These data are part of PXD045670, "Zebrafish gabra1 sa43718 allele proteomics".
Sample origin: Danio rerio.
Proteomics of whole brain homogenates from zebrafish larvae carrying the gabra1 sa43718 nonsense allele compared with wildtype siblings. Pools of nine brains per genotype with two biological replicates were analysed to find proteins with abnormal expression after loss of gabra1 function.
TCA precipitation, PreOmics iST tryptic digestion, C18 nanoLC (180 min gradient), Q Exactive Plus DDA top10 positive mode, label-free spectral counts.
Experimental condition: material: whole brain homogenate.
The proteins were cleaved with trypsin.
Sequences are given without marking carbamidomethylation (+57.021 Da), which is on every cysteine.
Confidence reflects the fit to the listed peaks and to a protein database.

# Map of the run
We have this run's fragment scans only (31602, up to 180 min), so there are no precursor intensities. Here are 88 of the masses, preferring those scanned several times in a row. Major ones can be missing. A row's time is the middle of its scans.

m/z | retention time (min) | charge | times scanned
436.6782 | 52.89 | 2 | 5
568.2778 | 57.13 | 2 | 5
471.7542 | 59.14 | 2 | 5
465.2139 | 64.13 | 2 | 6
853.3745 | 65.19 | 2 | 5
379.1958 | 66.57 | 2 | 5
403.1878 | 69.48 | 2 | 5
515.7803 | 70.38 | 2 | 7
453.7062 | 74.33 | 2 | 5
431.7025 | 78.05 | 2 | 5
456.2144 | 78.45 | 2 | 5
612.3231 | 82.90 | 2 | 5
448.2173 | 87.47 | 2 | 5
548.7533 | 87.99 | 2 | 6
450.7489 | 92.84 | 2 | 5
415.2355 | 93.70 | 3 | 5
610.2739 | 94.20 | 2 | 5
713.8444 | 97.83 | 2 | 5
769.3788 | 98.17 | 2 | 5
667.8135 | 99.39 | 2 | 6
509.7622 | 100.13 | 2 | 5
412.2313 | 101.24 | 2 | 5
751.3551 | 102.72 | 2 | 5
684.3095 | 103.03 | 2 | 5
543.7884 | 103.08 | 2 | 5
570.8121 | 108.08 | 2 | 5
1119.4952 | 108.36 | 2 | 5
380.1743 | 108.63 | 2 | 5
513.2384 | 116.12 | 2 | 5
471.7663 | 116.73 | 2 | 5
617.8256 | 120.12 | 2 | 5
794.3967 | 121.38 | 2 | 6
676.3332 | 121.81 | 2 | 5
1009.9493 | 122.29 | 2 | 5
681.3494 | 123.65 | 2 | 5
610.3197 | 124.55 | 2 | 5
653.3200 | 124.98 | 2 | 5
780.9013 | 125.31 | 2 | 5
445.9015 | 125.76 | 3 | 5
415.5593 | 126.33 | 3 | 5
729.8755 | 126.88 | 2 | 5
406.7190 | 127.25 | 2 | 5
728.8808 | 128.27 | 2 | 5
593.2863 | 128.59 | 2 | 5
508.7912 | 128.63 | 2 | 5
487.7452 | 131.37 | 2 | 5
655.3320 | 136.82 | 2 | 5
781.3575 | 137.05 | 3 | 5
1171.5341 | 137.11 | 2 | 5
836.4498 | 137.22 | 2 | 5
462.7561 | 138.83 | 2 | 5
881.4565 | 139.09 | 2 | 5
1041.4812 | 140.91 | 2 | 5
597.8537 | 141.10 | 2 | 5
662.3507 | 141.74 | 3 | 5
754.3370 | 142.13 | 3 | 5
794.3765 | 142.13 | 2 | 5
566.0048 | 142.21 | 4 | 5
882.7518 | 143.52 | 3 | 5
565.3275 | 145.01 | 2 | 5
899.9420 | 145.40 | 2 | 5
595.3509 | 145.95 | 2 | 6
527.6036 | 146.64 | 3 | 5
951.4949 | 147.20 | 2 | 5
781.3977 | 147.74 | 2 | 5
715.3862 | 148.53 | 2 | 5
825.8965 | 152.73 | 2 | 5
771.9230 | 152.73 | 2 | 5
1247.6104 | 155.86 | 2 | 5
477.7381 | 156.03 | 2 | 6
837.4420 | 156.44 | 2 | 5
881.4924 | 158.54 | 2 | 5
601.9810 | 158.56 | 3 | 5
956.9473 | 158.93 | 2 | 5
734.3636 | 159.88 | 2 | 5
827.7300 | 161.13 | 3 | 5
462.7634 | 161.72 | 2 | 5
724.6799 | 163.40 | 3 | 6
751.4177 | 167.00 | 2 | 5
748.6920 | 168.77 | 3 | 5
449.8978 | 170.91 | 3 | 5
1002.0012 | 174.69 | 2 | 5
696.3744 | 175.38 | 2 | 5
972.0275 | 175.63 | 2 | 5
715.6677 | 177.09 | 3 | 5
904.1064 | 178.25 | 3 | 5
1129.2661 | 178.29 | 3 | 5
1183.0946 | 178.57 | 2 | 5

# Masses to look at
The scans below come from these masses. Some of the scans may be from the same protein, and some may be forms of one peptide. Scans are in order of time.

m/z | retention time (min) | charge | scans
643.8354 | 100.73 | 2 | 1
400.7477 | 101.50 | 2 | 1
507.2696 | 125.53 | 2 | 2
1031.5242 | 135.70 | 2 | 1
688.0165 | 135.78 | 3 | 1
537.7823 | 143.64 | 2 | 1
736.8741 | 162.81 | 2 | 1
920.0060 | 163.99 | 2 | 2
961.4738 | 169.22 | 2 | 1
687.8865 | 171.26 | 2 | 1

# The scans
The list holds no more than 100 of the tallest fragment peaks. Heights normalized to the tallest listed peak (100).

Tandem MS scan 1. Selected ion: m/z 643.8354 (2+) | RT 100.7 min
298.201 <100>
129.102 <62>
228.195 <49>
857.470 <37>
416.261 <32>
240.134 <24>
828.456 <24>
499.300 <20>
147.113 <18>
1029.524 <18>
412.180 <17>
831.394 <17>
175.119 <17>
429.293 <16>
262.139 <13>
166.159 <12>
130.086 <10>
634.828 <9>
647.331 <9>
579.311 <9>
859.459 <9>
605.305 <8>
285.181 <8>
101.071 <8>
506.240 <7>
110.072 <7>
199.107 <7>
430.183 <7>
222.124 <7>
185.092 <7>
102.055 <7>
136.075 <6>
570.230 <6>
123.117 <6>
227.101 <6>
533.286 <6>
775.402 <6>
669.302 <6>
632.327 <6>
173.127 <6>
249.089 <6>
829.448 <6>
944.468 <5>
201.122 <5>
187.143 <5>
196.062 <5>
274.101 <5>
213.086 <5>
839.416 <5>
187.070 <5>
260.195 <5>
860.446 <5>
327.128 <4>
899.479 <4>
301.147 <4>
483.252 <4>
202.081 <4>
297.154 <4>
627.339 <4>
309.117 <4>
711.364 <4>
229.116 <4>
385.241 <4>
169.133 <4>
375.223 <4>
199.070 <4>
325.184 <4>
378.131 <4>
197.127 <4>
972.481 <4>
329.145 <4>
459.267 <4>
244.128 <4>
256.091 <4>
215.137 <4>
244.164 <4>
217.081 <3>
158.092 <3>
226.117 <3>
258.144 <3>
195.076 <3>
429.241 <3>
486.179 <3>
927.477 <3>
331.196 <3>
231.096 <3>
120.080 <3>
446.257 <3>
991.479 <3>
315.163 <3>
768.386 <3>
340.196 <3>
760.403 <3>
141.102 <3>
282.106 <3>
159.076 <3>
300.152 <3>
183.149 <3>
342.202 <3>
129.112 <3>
Marked peaks:
ion	m/z
y(1)	147.11
y(2)	262.14
y(3)	375.22
y(4)	446.26
y(5)	533.29
y(6)	647.33
y(8)	857.47
y(8)(2+)	429.24
y(9)	972.48
y(10)	1029.52
y(11)(2+)	579.31
b(2)	258.14
b(3)	315.16
y(1)-18	129.10
y(1)-17	130.09
y(2)-18	244.13
b(2)-18	240.13
b(3)-18	297.15
b(4)-18	412.18
a(1)	102.06
precursor-18(2+)	634.83
internal-AID	300.15
internal-KGD	301.15
internal-PLN	325.18
internal-PLNSA	483.25
Candidate sequences: {"EKGDPLNSAIDK": "99%"}

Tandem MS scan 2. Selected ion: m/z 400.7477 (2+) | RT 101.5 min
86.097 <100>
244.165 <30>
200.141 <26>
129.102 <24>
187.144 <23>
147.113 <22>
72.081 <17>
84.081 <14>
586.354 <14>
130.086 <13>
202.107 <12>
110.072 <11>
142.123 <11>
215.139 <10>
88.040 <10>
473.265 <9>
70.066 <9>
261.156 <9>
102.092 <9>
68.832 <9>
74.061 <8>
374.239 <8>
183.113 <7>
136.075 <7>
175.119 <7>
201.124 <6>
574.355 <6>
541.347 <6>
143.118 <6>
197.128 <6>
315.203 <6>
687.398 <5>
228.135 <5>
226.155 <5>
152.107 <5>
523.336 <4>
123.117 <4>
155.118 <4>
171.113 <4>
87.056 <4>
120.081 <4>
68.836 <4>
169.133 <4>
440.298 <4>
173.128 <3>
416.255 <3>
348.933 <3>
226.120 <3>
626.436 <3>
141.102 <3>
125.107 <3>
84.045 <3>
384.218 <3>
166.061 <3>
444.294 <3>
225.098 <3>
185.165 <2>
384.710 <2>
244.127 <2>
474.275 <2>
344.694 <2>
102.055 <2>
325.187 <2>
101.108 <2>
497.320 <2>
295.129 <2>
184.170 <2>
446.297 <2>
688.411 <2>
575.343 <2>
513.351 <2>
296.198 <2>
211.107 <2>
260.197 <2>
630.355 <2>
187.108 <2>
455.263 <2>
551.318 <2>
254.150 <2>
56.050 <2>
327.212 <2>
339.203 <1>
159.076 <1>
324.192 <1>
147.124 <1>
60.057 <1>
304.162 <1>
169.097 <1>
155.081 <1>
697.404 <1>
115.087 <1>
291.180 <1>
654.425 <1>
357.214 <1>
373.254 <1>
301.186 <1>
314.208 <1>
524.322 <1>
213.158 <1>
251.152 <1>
Marked peaks:
ion	m/z
y(1)	147.11
y(2)	244.17
y(3)	315.20
y(6)	586.35
y(7)	687.40
b(2)	215.14
y(1)-18	129.10
y(1)-17	130.09
y(2)-18	226.16
y(5)-18	455.26
y(5)-18(2+)	228.14
b(2)-18	197.13
a(2)	187.14
internal-AP-28	141.10
internal-LG-28	143.12
internal-GT	159.08
internal-AP	169.10
internal-LG	171.11
imm. P	70.07
imm. T	74.06
imm. K-17	84.08
imm. L/I	86.10
imm. K	101.11
Candidate sequences: {"LTLGTAPK": "99%"}

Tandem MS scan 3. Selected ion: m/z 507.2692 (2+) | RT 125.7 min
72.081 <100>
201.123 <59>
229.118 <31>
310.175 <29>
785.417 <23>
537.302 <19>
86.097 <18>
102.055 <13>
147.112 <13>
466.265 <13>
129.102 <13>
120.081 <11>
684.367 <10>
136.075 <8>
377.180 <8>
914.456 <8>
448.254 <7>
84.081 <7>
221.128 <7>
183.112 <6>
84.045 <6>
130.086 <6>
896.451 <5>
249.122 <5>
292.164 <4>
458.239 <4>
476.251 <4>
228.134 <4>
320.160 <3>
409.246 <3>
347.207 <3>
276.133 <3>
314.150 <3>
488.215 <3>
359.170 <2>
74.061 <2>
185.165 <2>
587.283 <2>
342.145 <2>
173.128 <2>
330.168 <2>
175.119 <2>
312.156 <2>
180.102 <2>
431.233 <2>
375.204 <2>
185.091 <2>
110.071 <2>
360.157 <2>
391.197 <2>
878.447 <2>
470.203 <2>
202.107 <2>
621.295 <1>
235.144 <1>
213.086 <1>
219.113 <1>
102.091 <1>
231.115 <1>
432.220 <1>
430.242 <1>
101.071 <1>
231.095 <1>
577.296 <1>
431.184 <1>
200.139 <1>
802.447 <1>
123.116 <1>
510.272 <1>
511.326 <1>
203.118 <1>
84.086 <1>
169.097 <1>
Marked peaks:
ion	m/z
y(1)	147.11
y(2)	310.18
y(3)	409.25
y(4)	466.27
y(5)	537.30
y(6)	684.37
y(7)	785.42
y(8)	914.46
b(2)	229.12
b(3)	330.17
y(1)-18	129.10
y(1)-17	130.09
y(2)-18	292.16
y(4)-18	448.25
y(8)-18	896.45
b(3)-18	312.16
b(6)-18	587.28
a(2)	201.12
internal-ET-18	213.09
internal-FA	219.11
internal-TF-28	221.13
internal-AGV	228.13
internal-ET	231.10
internal-TF-18	231.12
internal-TF	249.12
internal-FAG	276.13
internal-TFA	320.16
internal-FAGV	375.20
internal-TFAG	377.18
internal-AGVY	391.20
imm. V	72.08
imm. T	74.06
imm. E-18	84.05
imm. K-17	84.08
imm. E	102.06
imm. F	120.08
imm. Y	136.08
Candidate sequences: {"VETFAGVYK": "99%"}

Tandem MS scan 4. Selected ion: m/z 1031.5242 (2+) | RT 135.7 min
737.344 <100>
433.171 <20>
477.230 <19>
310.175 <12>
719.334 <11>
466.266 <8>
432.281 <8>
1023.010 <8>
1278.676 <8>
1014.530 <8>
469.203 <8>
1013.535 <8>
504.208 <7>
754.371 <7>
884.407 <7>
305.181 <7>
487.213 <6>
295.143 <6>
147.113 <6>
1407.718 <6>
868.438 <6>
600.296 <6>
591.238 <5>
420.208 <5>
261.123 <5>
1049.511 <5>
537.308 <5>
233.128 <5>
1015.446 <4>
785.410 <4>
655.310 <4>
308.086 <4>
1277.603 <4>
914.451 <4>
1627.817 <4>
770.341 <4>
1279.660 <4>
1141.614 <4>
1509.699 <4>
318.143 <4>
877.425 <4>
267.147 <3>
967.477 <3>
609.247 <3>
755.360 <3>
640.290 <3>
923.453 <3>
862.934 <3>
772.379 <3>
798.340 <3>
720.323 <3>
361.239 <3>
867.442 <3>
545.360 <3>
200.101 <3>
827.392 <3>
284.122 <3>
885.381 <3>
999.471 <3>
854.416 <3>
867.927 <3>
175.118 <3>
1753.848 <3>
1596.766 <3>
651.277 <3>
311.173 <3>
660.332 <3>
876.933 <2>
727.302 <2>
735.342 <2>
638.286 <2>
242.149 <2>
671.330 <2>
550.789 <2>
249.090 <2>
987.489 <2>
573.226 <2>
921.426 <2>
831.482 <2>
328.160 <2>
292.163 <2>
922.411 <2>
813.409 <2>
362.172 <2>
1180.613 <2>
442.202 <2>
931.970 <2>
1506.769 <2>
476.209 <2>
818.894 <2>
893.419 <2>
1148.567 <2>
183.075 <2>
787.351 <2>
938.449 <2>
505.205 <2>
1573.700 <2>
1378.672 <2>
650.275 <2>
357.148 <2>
Relative to scan 3, the neutral mass is about 1048.51 Da heavier. Shared peaks include scan 3's y(1), y(2), y(4), y(5), y(7) and y(8). Shifted by that mass: that scan's b(2) to 1277.60 (b(11) here), b(3) to 1378.67 (b(12) here).
Marked peaks:
ion	m/z
y(1)	147.11
y(2)	310.18
y(4)	466.27
y(5)	537.31
y(7)	785.41
y(8)	914.45
y(9)	1013.54
y(10)	1141.61
y(11)	1278.68
y(12)	1407.72
y(13)	1506.77
y(16)(2+)	931.97
b(2)	200.10
b(3)	328.16
b(4)	442.20
b(6)	655.31
b(8)	921.43
b(9)	1049.51
b(10)	1148.57
b(11)	1277.60
b(12)	1378.67
b(14)	1596.77
b(15)(2+)	827.39
b(16)(2+)	876.93
y(2)-18	292.16
y(16)-17(2+)	923.45
y(17)-17(2+)	987.49
b(2)-17	183.08
b(6)-17	638.29
b(13)-18(2+)	754.37
b(15)-17(2+)	818.89
b(16)-18(2+)	867.93
b(16)-17(2+)	868.44
a(8)	893.42
precursor-17(2+)	1023.01
internal-QNN	357.15
internal-VETF	477.23
y(9)+i	1014.53
Candidate sequences: {"AQQNNVEHKVETFAGVYK": "99%"}

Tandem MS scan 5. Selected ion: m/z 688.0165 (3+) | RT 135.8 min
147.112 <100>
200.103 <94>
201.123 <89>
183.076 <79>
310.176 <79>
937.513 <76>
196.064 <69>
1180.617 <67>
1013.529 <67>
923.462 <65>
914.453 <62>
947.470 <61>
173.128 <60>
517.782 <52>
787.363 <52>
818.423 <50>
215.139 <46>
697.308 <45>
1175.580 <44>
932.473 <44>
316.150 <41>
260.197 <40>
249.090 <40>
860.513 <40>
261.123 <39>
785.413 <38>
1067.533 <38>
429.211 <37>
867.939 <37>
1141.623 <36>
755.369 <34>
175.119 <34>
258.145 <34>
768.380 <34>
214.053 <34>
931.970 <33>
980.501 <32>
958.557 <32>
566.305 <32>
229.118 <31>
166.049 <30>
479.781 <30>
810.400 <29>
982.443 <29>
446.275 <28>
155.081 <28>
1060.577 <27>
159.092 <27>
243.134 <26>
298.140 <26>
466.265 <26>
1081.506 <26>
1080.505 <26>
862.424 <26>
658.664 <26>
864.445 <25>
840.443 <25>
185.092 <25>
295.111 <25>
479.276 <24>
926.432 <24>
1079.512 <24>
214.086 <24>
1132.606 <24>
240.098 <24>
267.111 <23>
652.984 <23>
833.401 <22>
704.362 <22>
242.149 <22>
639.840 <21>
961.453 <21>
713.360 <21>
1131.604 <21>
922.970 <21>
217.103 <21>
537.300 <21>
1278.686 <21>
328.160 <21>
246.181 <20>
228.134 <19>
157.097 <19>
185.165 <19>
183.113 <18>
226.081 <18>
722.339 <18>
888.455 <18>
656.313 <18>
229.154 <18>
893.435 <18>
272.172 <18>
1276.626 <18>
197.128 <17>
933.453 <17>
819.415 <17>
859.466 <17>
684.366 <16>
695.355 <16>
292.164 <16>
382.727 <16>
The same neutral mass as scan 4, at another charge and at about the same time. The peaks in common include scan 4's y(4), y(5), y(7), y(8), y(9), y(10), y(11) and y(16)(2+).
Marked peaks:
ion	m/z
y(1)	147.11
y(2)	310.18
y(4)	466.27
y(5)	537.30
y(6)	684.37
y(7)	785.41
y(8)	914.45
y(9)	1013.53
y(10)	1141.62
y(11)	1278.69
y(11)(2+)	639.84
y(12)(2+)	704.36
y(15)(2+)	867.94
y(16)(2+)	931.97
b(2)	200.10
b(3)	328.16
y(2)-18	292.16
y(7)-17	768.38
y(12)-18(2+)	695.36
y(16)-18(2+)	922.97
y(16)-17(2+)	923.46
b(2)-17	183.08
internal-AGV	228.13
y(16)(2+)+i	932.47
Candidate sequences: {"AQQNNVEHKVETFAGVYK": "99%"}
Probably mixed in: VTDLESQVEEVK, 2+, precursor 688.35. Ions: b(2) 201.12, y(2) 246.18, b(3) 316.15, y(7) 818.42, y(8) 947.47, y(10) 1175.58, y(11) 1276.63

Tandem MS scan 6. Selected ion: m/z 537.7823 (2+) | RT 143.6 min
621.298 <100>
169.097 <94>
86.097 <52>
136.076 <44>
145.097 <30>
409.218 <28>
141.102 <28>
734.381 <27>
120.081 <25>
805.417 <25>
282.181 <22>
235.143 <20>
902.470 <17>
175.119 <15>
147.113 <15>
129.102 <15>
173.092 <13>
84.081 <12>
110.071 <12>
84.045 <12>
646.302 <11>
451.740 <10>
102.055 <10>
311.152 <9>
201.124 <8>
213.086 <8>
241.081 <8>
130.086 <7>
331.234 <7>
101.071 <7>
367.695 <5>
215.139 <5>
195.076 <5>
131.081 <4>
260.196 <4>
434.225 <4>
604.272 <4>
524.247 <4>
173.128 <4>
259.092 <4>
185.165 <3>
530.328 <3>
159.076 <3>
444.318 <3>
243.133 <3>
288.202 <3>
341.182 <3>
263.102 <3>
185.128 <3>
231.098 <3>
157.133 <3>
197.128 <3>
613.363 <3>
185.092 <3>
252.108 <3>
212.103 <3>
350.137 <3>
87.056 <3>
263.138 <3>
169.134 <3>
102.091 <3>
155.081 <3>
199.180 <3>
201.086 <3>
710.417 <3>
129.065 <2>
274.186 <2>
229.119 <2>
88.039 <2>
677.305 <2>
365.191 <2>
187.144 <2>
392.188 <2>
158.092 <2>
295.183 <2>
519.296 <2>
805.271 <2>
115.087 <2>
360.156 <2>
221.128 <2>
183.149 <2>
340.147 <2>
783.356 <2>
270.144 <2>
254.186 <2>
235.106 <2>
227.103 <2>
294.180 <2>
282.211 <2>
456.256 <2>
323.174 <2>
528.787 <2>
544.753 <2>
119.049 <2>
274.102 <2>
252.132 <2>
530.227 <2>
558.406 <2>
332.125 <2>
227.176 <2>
Marked peaks:
ion	m/z
y(1)	175.12
y(3)	409.22
y(4)	524.25
y(5)	621.30
y(5)(2+)	311.15
y(6)	734.38
y(6)(2+)	367.70
y(7)	805.42
y(8)	902.47
y(8)(2+)	451.74
b(2)	173.09
b(3)	270.14
b(4)	341.18
y(1)-17	158.09
y(3)-17	392.19
y(5)-17	604.27
b(2)-18	155.08
b(3)-18	252.13
b(4)-18	323.17
a(2)	145.10
internal-AP-28	141.10
internal-AL-28	157.13
internal-AP	169.10
internal-PD-28	185.09
internal-AL	185.13
internal-PD	213.09
internal-FS	235.11
internal-DF	263.10
internal-PAL	282.18
internal-DFS-18	332.13
internal-DFS	350.14
internal-PDF	360.16
imm. L/I	86.10
imm. D	88.04
imm. F	120.08
Candidate sequences: {"TAPALPDFSR": "99%"}

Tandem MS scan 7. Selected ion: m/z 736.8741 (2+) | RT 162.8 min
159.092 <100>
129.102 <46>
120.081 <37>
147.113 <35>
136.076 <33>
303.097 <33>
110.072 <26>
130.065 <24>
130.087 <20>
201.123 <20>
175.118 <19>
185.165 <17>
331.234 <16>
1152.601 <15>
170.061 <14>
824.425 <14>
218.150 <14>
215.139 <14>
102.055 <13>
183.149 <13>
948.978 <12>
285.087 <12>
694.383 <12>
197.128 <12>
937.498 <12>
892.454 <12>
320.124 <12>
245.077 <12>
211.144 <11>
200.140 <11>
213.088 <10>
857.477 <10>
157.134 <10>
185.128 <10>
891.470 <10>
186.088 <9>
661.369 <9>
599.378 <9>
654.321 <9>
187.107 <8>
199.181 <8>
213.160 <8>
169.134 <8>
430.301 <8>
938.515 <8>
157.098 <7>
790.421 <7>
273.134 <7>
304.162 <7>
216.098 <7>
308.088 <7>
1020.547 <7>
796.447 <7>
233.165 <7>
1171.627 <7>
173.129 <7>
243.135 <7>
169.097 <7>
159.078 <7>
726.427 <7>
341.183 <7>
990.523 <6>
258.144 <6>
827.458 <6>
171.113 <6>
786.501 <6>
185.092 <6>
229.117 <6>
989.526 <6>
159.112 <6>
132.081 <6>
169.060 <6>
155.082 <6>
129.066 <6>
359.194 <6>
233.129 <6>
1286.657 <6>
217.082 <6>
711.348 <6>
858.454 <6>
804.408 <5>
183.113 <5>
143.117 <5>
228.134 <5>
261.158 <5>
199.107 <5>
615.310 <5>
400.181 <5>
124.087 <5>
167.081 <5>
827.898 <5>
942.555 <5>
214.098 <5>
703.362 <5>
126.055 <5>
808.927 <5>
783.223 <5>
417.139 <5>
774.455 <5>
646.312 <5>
Marked peaks:
ion	m/z
y(1)	147.11
y(2)	218.15
y(3)	331.23
y(4)	430.30
y(9)	942.56
y(11)	1171.63
y(12)	1286.66
b(3)	417.14
y(1)-18	129.10
y(1)-17	130.09
y(2)-18	200.14
y(2)-17	201.12
internal-GNDI	400.18
imm. W	159.09
Candidate sequences: {"WDDNGNDIIVLAK": "99%"}

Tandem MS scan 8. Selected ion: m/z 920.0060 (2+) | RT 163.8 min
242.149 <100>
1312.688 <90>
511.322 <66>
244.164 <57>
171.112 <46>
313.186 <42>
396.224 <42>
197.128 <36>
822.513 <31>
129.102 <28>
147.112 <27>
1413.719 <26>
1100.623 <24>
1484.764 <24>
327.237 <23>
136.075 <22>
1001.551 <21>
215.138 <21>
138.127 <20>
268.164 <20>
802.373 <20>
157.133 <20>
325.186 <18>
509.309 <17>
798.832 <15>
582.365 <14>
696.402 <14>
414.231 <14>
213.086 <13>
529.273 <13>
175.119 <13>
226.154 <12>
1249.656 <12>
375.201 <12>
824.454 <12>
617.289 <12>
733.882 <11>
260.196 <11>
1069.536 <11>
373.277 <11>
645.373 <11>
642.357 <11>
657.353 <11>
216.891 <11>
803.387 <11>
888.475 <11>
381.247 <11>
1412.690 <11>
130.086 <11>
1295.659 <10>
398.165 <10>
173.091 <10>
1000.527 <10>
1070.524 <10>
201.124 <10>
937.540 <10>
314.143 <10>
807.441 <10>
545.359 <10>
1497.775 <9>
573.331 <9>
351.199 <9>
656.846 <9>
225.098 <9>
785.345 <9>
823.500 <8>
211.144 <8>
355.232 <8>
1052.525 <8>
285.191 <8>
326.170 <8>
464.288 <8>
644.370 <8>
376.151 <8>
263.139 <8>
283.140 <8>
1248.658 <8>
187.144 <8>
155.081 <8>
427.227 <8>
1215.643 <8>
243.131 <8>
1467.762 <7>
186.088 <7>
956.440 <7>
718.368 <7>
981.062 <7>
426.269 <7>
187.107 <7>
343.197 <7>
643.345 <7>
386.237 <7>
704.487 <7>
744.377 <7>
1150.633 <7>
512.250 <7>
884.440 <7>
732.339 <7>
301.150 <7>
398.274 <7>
Marked peaks:
ion	m/z
y(1)	147.11
y(2)	244.16
y(5)	511.32
y(6)	582.37
y(7)	696.40
y(8)	824.45
y(9)	937.54
y(11)	1215.64
y(12)	1312.69
y(12)(2+)	656.85
y(13)	1413.72
y(14)	1484.76
b(2)	171.11
b(3)	242.15
b(4)	355.23
b(5)	426.27
y(1)-18	129.10
y(1)-17	130.09
y(2)-18	226.15
y(8)-17	807.44
y(12)-17	1295.66
y(14)-18(2+)	733.88
b(6)-18	509.31
b(9)-18	884.44
a(4)	327.24
a(5)	398.27
internal-PG	155.08
internal-AT	173.09
internal-NA	186.09
internal-LP	211.14
internal-PD	213.09
internal-PGL	268.16
internal-NAP	283.14
internal-GAIA	313.19
internal-QNA	314.14
internal-PDY	376.15
internal-IQNA	427.23
internal-PDYIQ	617.29
imm. Y	136.08
y(12)(2+)+i	657.35
Candidate sequences: {"IGAIATPDYIQNAPGLPK": "99%"}

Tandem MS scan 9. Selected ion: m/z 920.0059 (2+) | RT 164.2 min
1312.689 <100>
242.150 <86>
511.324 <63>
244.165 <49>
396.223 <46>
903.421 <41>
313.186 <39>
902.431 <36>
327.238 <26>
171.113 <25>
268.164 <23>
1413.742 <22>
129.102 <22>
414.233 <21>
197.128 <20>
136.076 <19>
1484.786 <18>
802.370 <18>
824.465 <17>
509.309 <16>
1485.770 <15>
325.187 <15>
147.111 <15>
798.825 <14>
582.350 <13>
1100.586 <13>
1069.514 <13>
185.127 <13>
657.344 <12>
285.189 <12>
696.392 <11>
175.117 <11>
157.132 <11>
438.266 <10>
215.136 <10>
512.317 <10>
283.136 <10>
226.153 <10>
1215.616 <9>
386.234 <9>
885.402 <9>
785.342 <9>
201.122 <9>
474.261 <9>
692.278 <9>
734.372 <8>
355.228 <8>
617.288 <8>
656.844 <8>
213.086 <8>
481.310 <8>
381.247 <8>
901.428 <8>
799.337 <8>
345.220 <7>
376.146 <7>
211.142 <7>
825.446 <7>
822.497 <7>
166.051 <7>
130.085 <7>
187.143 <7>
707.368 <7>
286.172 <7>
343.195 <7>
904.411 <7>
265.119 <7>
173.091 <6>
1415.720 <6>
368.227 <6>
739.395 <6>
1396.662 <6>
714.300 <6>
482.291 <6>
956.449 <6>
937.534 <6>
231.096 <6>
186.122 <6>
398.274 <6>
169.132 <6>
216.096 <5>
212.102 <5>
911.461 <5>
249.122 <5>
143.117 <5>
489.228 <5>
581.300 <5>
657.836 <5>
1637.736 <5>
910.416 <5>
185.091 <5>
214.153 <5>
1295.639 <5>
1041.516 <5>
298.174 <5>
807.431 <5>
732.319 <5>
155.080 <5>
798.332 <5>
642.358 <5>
The same precursor as scan 8 and at about the same time. Recurring here: that scan's y(7), y(8), y(9), y(11), y(12), y(12)(2+), y(13) and y(14).
Marked peaks:
ion	m/z
y(1)	147.11
y(2)	244.17
y(5)	511.32
y(6)	582.35
y(7)	696.39
y(8)	824.47
y(9)	937.53
y(10)	1100.59
y(11)	1215.62
y(12)	1312.69
y(12)(2+)	656.84
y(13)	1413.74
y(13)(2+)	707.37
y(14)	1484.79
b(2)	171.11
b(3)	242.15
b(4)	355.23
b(8)	739.40
y(1)-18	129.10
y(1)-17	130.09
y(2)-18	226.15
y(8)-17	807.43
y(12)-17	1295.64
y(14)-17(2+)	734.37
b(6)-18	509.31
a(2)	143.12
a(3)	214.15
a(4)	327.24
internal-PG	155.08
internal-AI-28	157.13
internal-AT	173.09
internal-PD-28	185.09
internal-AI	185.13
internal-LP	211.14
internal-PD	213.09
internal-PGL	268.16
internal-NAP	283.14
internal-IAT	286.17
internal-GAIA	313.19
internal-PDY	376.15
internal-PDYI	489.23
internal-PDYIQ	617.29
imm. Y	136.08
y(12)(2+)+i	657.34
Candidate sequences: {"IGAIATPDYIQNAPGLPK": "99%"}

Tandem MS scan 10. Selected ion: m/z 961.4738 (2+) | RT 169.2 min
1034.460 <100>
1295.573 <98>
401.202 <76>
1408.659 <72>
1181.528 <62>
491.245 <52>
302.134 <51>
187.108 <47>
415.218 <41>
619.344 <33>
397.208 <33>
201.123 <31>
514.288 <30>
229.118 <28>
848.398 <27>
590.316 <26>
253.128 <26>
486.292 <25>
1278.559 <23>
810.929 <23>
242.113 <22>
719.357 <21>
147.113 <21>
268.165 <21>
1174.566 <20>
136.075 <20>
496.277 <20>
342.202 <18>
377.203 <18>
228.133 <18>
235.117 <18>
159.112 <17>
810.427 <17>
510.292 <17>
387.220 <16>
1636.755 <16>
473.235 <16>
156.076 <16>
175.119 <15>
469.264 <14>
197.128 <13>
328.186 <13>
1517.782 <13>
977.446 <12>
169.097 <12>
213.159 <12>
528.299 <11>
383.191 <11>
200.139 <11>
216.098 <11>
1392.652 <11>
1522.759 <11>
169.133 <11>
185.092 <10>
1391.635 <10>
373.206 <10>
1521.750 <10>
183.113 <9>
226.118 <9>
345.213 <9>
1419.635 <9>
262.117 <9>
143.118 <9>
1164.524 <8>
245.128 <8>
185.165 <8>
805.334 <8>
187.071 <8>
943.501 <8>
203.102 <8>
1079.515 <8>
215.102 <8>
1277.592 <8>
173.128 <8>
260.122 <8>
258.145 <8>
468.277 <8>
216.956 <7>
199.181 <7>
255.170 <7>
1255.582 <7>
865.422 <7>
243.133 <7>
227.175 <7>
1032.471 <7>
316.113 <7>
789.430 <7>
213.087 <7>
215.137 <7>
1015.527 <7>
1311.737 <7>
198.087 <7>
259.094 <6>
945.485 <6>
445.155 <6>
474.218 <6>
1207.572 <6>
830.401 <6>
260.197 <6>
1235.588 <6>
Marked peaks:
ion	m/z
y(1)	147.11
y(3)	377.20
y(4)	491.25
y(5)	590.32
y(6)	719.36
y(7)	848.40
y(8)	977.45
y(9)	1034.46
y(10)	1181.53
y(11)	1295.57
y(12)	1408.66
y(13)	1521.75
y(14)	1636.76
b(2)	187.11
b(4)	401.20
b(5)	514.29
y(2)-18	258.15
y(4)-18	473.24
y(4)-17	474.22
y(11)-17	1278.56
y(12)-17	1391.64
b(2)-18	169.10
b(3)-18	268.17
b(4)-18	383.19
b(5)-18	496.28
a(2)	159.11
a(4)	373.21
a(5)	486.29
internal-GE	187.07
internal-NT-18	198.09
internal-II-28	199.18
internal-IN-28	200.14
internal-DI-28	201.12
internal-VD	215.10
internal-NT	216.10
internal-II	227.18
internal-IN	228.13
internal-DI	229.12
internal-EE	259.09
internal-NF	262.12
internal-SVD	302.13
internal-GEE	316.11
internal-VDI	328.19
internal-DII	342.20
internal-SVDI	415.22
internal-GEEE	445.16
y(13)+i	1522.76
Candidate sequences: {"VSVDIINFGEEEVNTEK": "99%"}

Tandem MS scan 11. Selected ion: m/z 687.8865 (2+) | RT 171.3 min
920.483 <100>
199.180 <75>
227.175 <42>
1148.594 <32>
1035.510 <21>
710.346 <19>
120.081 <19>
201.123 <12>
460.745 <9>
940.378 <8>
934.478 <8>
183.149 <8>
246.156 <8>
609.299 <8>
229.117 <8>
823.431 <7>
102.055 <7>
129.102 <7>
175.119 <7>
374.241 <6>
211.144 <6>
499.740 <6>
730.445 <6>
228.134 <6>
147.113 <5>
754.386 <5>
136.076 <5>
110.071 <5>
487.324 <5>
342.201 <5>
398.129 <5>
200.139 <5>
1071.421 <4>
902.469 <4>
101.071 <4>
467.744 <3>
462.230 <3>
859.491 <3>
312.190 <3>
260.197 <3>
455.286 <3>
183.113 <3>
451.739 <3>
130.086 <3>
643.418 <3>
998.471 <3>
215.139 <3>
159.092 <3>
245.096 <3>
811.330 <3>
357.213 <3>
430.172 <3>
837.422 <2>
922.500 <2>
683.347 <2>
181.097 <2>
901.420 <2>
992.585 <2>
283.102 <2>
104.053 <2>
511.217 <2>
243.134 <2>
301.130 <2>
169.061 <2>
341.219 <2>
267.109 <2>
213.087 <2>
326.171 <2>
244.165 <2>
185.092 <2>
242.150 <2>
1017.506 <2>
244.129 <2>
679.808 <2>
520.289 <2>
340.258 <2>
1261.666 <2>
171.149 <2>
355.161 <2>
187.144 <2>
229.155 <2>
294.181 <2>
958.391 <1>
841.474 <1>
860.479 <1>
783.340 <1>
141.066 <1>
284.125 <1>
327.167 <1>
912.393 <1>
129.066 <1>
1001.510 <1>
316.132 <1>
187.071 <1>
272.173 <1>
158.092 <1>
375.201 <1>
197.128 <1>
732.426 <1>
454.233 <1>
Marked peaks:
ion	m/z
y(1)	175.12
y(2)	246.16
y(3)	375.20
y(4)	462.23
y(5)	609.30
y(6)	710.35
y(7)	823.43
y(8)	920.48
y(8)(2+)	460.75
y(9)	1035.51
y(10)	1148.59
b(2)	227.18
b(3)	340.26
b(4)	455.29
y(1)-17	158.09
y(8)-18	902.47
y(8)-18(2+)	451.74
y(9)-18	1017.51
a(2)	199.18
internal-PL-28	183.15
internal-DP-28	185.09
internal-LT-28	187.14
internal-LT-18	197.13
internal-LD-28	201.12
internal-PL	211.14
internal-DP	213.09
internal-LT	215.14
internal-LD	229.12
internal-PLT-18	294.18
internal-PLT	312.19
internal-LDP	326.17
internal-ILD	342.20
imm. E	102.06
imm. F	120.08
Candidate sequences: {"IILDPLTFSEAR": "99%"}

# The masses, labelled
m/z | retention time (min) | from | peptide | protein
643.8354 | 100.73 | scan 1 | EKGDPLNSAIDK | Ctnna2
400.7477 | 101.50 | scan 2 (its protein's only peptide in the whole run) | LTLGTAPK | denr (rests on one peptide)
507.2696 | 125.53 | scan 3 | VETFAGVYK | rps7
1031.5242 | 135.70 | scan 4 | AQQNNVEHKVETFAGVYK | rps7
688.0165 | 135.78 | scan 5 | AQQNNVEHKVETFAGVYK | rps7
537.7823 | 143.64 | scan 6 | TAPALPDFSR | psmd4b
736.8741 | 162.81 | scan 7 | WDDNGNDIIVLAK | Ctnna2
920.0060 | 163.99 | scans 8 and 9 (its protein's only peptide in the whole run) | IGAIATPDYIQNAPGLPK | acss2 (rests on one peptide)
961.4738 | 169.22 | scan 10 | VSVDIINFGEEEVNTEK | psmd4b
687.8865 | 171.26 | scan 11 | IILDPLTFSEAR | Ctnna2

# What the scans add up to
- Scans 1, 7 and 11: 3 peptides of Catenin alpha-2 (Ctnna2, B7ZC77). These scans cover residues 247-258, 317-328 and 664-676 of its 865 residues.
- Scans 3, 4 and 5: 2 peptides of Small ribosomal subunit protein eS7 (rps7, P62084). These scans cover residues 161-178 of its 194 residues.
- Scans 6 and 10: 2 peptides of 26S proteasome non-ATPase regulatory subunit 4 (psmd4b, Q561Y1). These scans cover residues 136-152 and 265-274 of its 372 residues.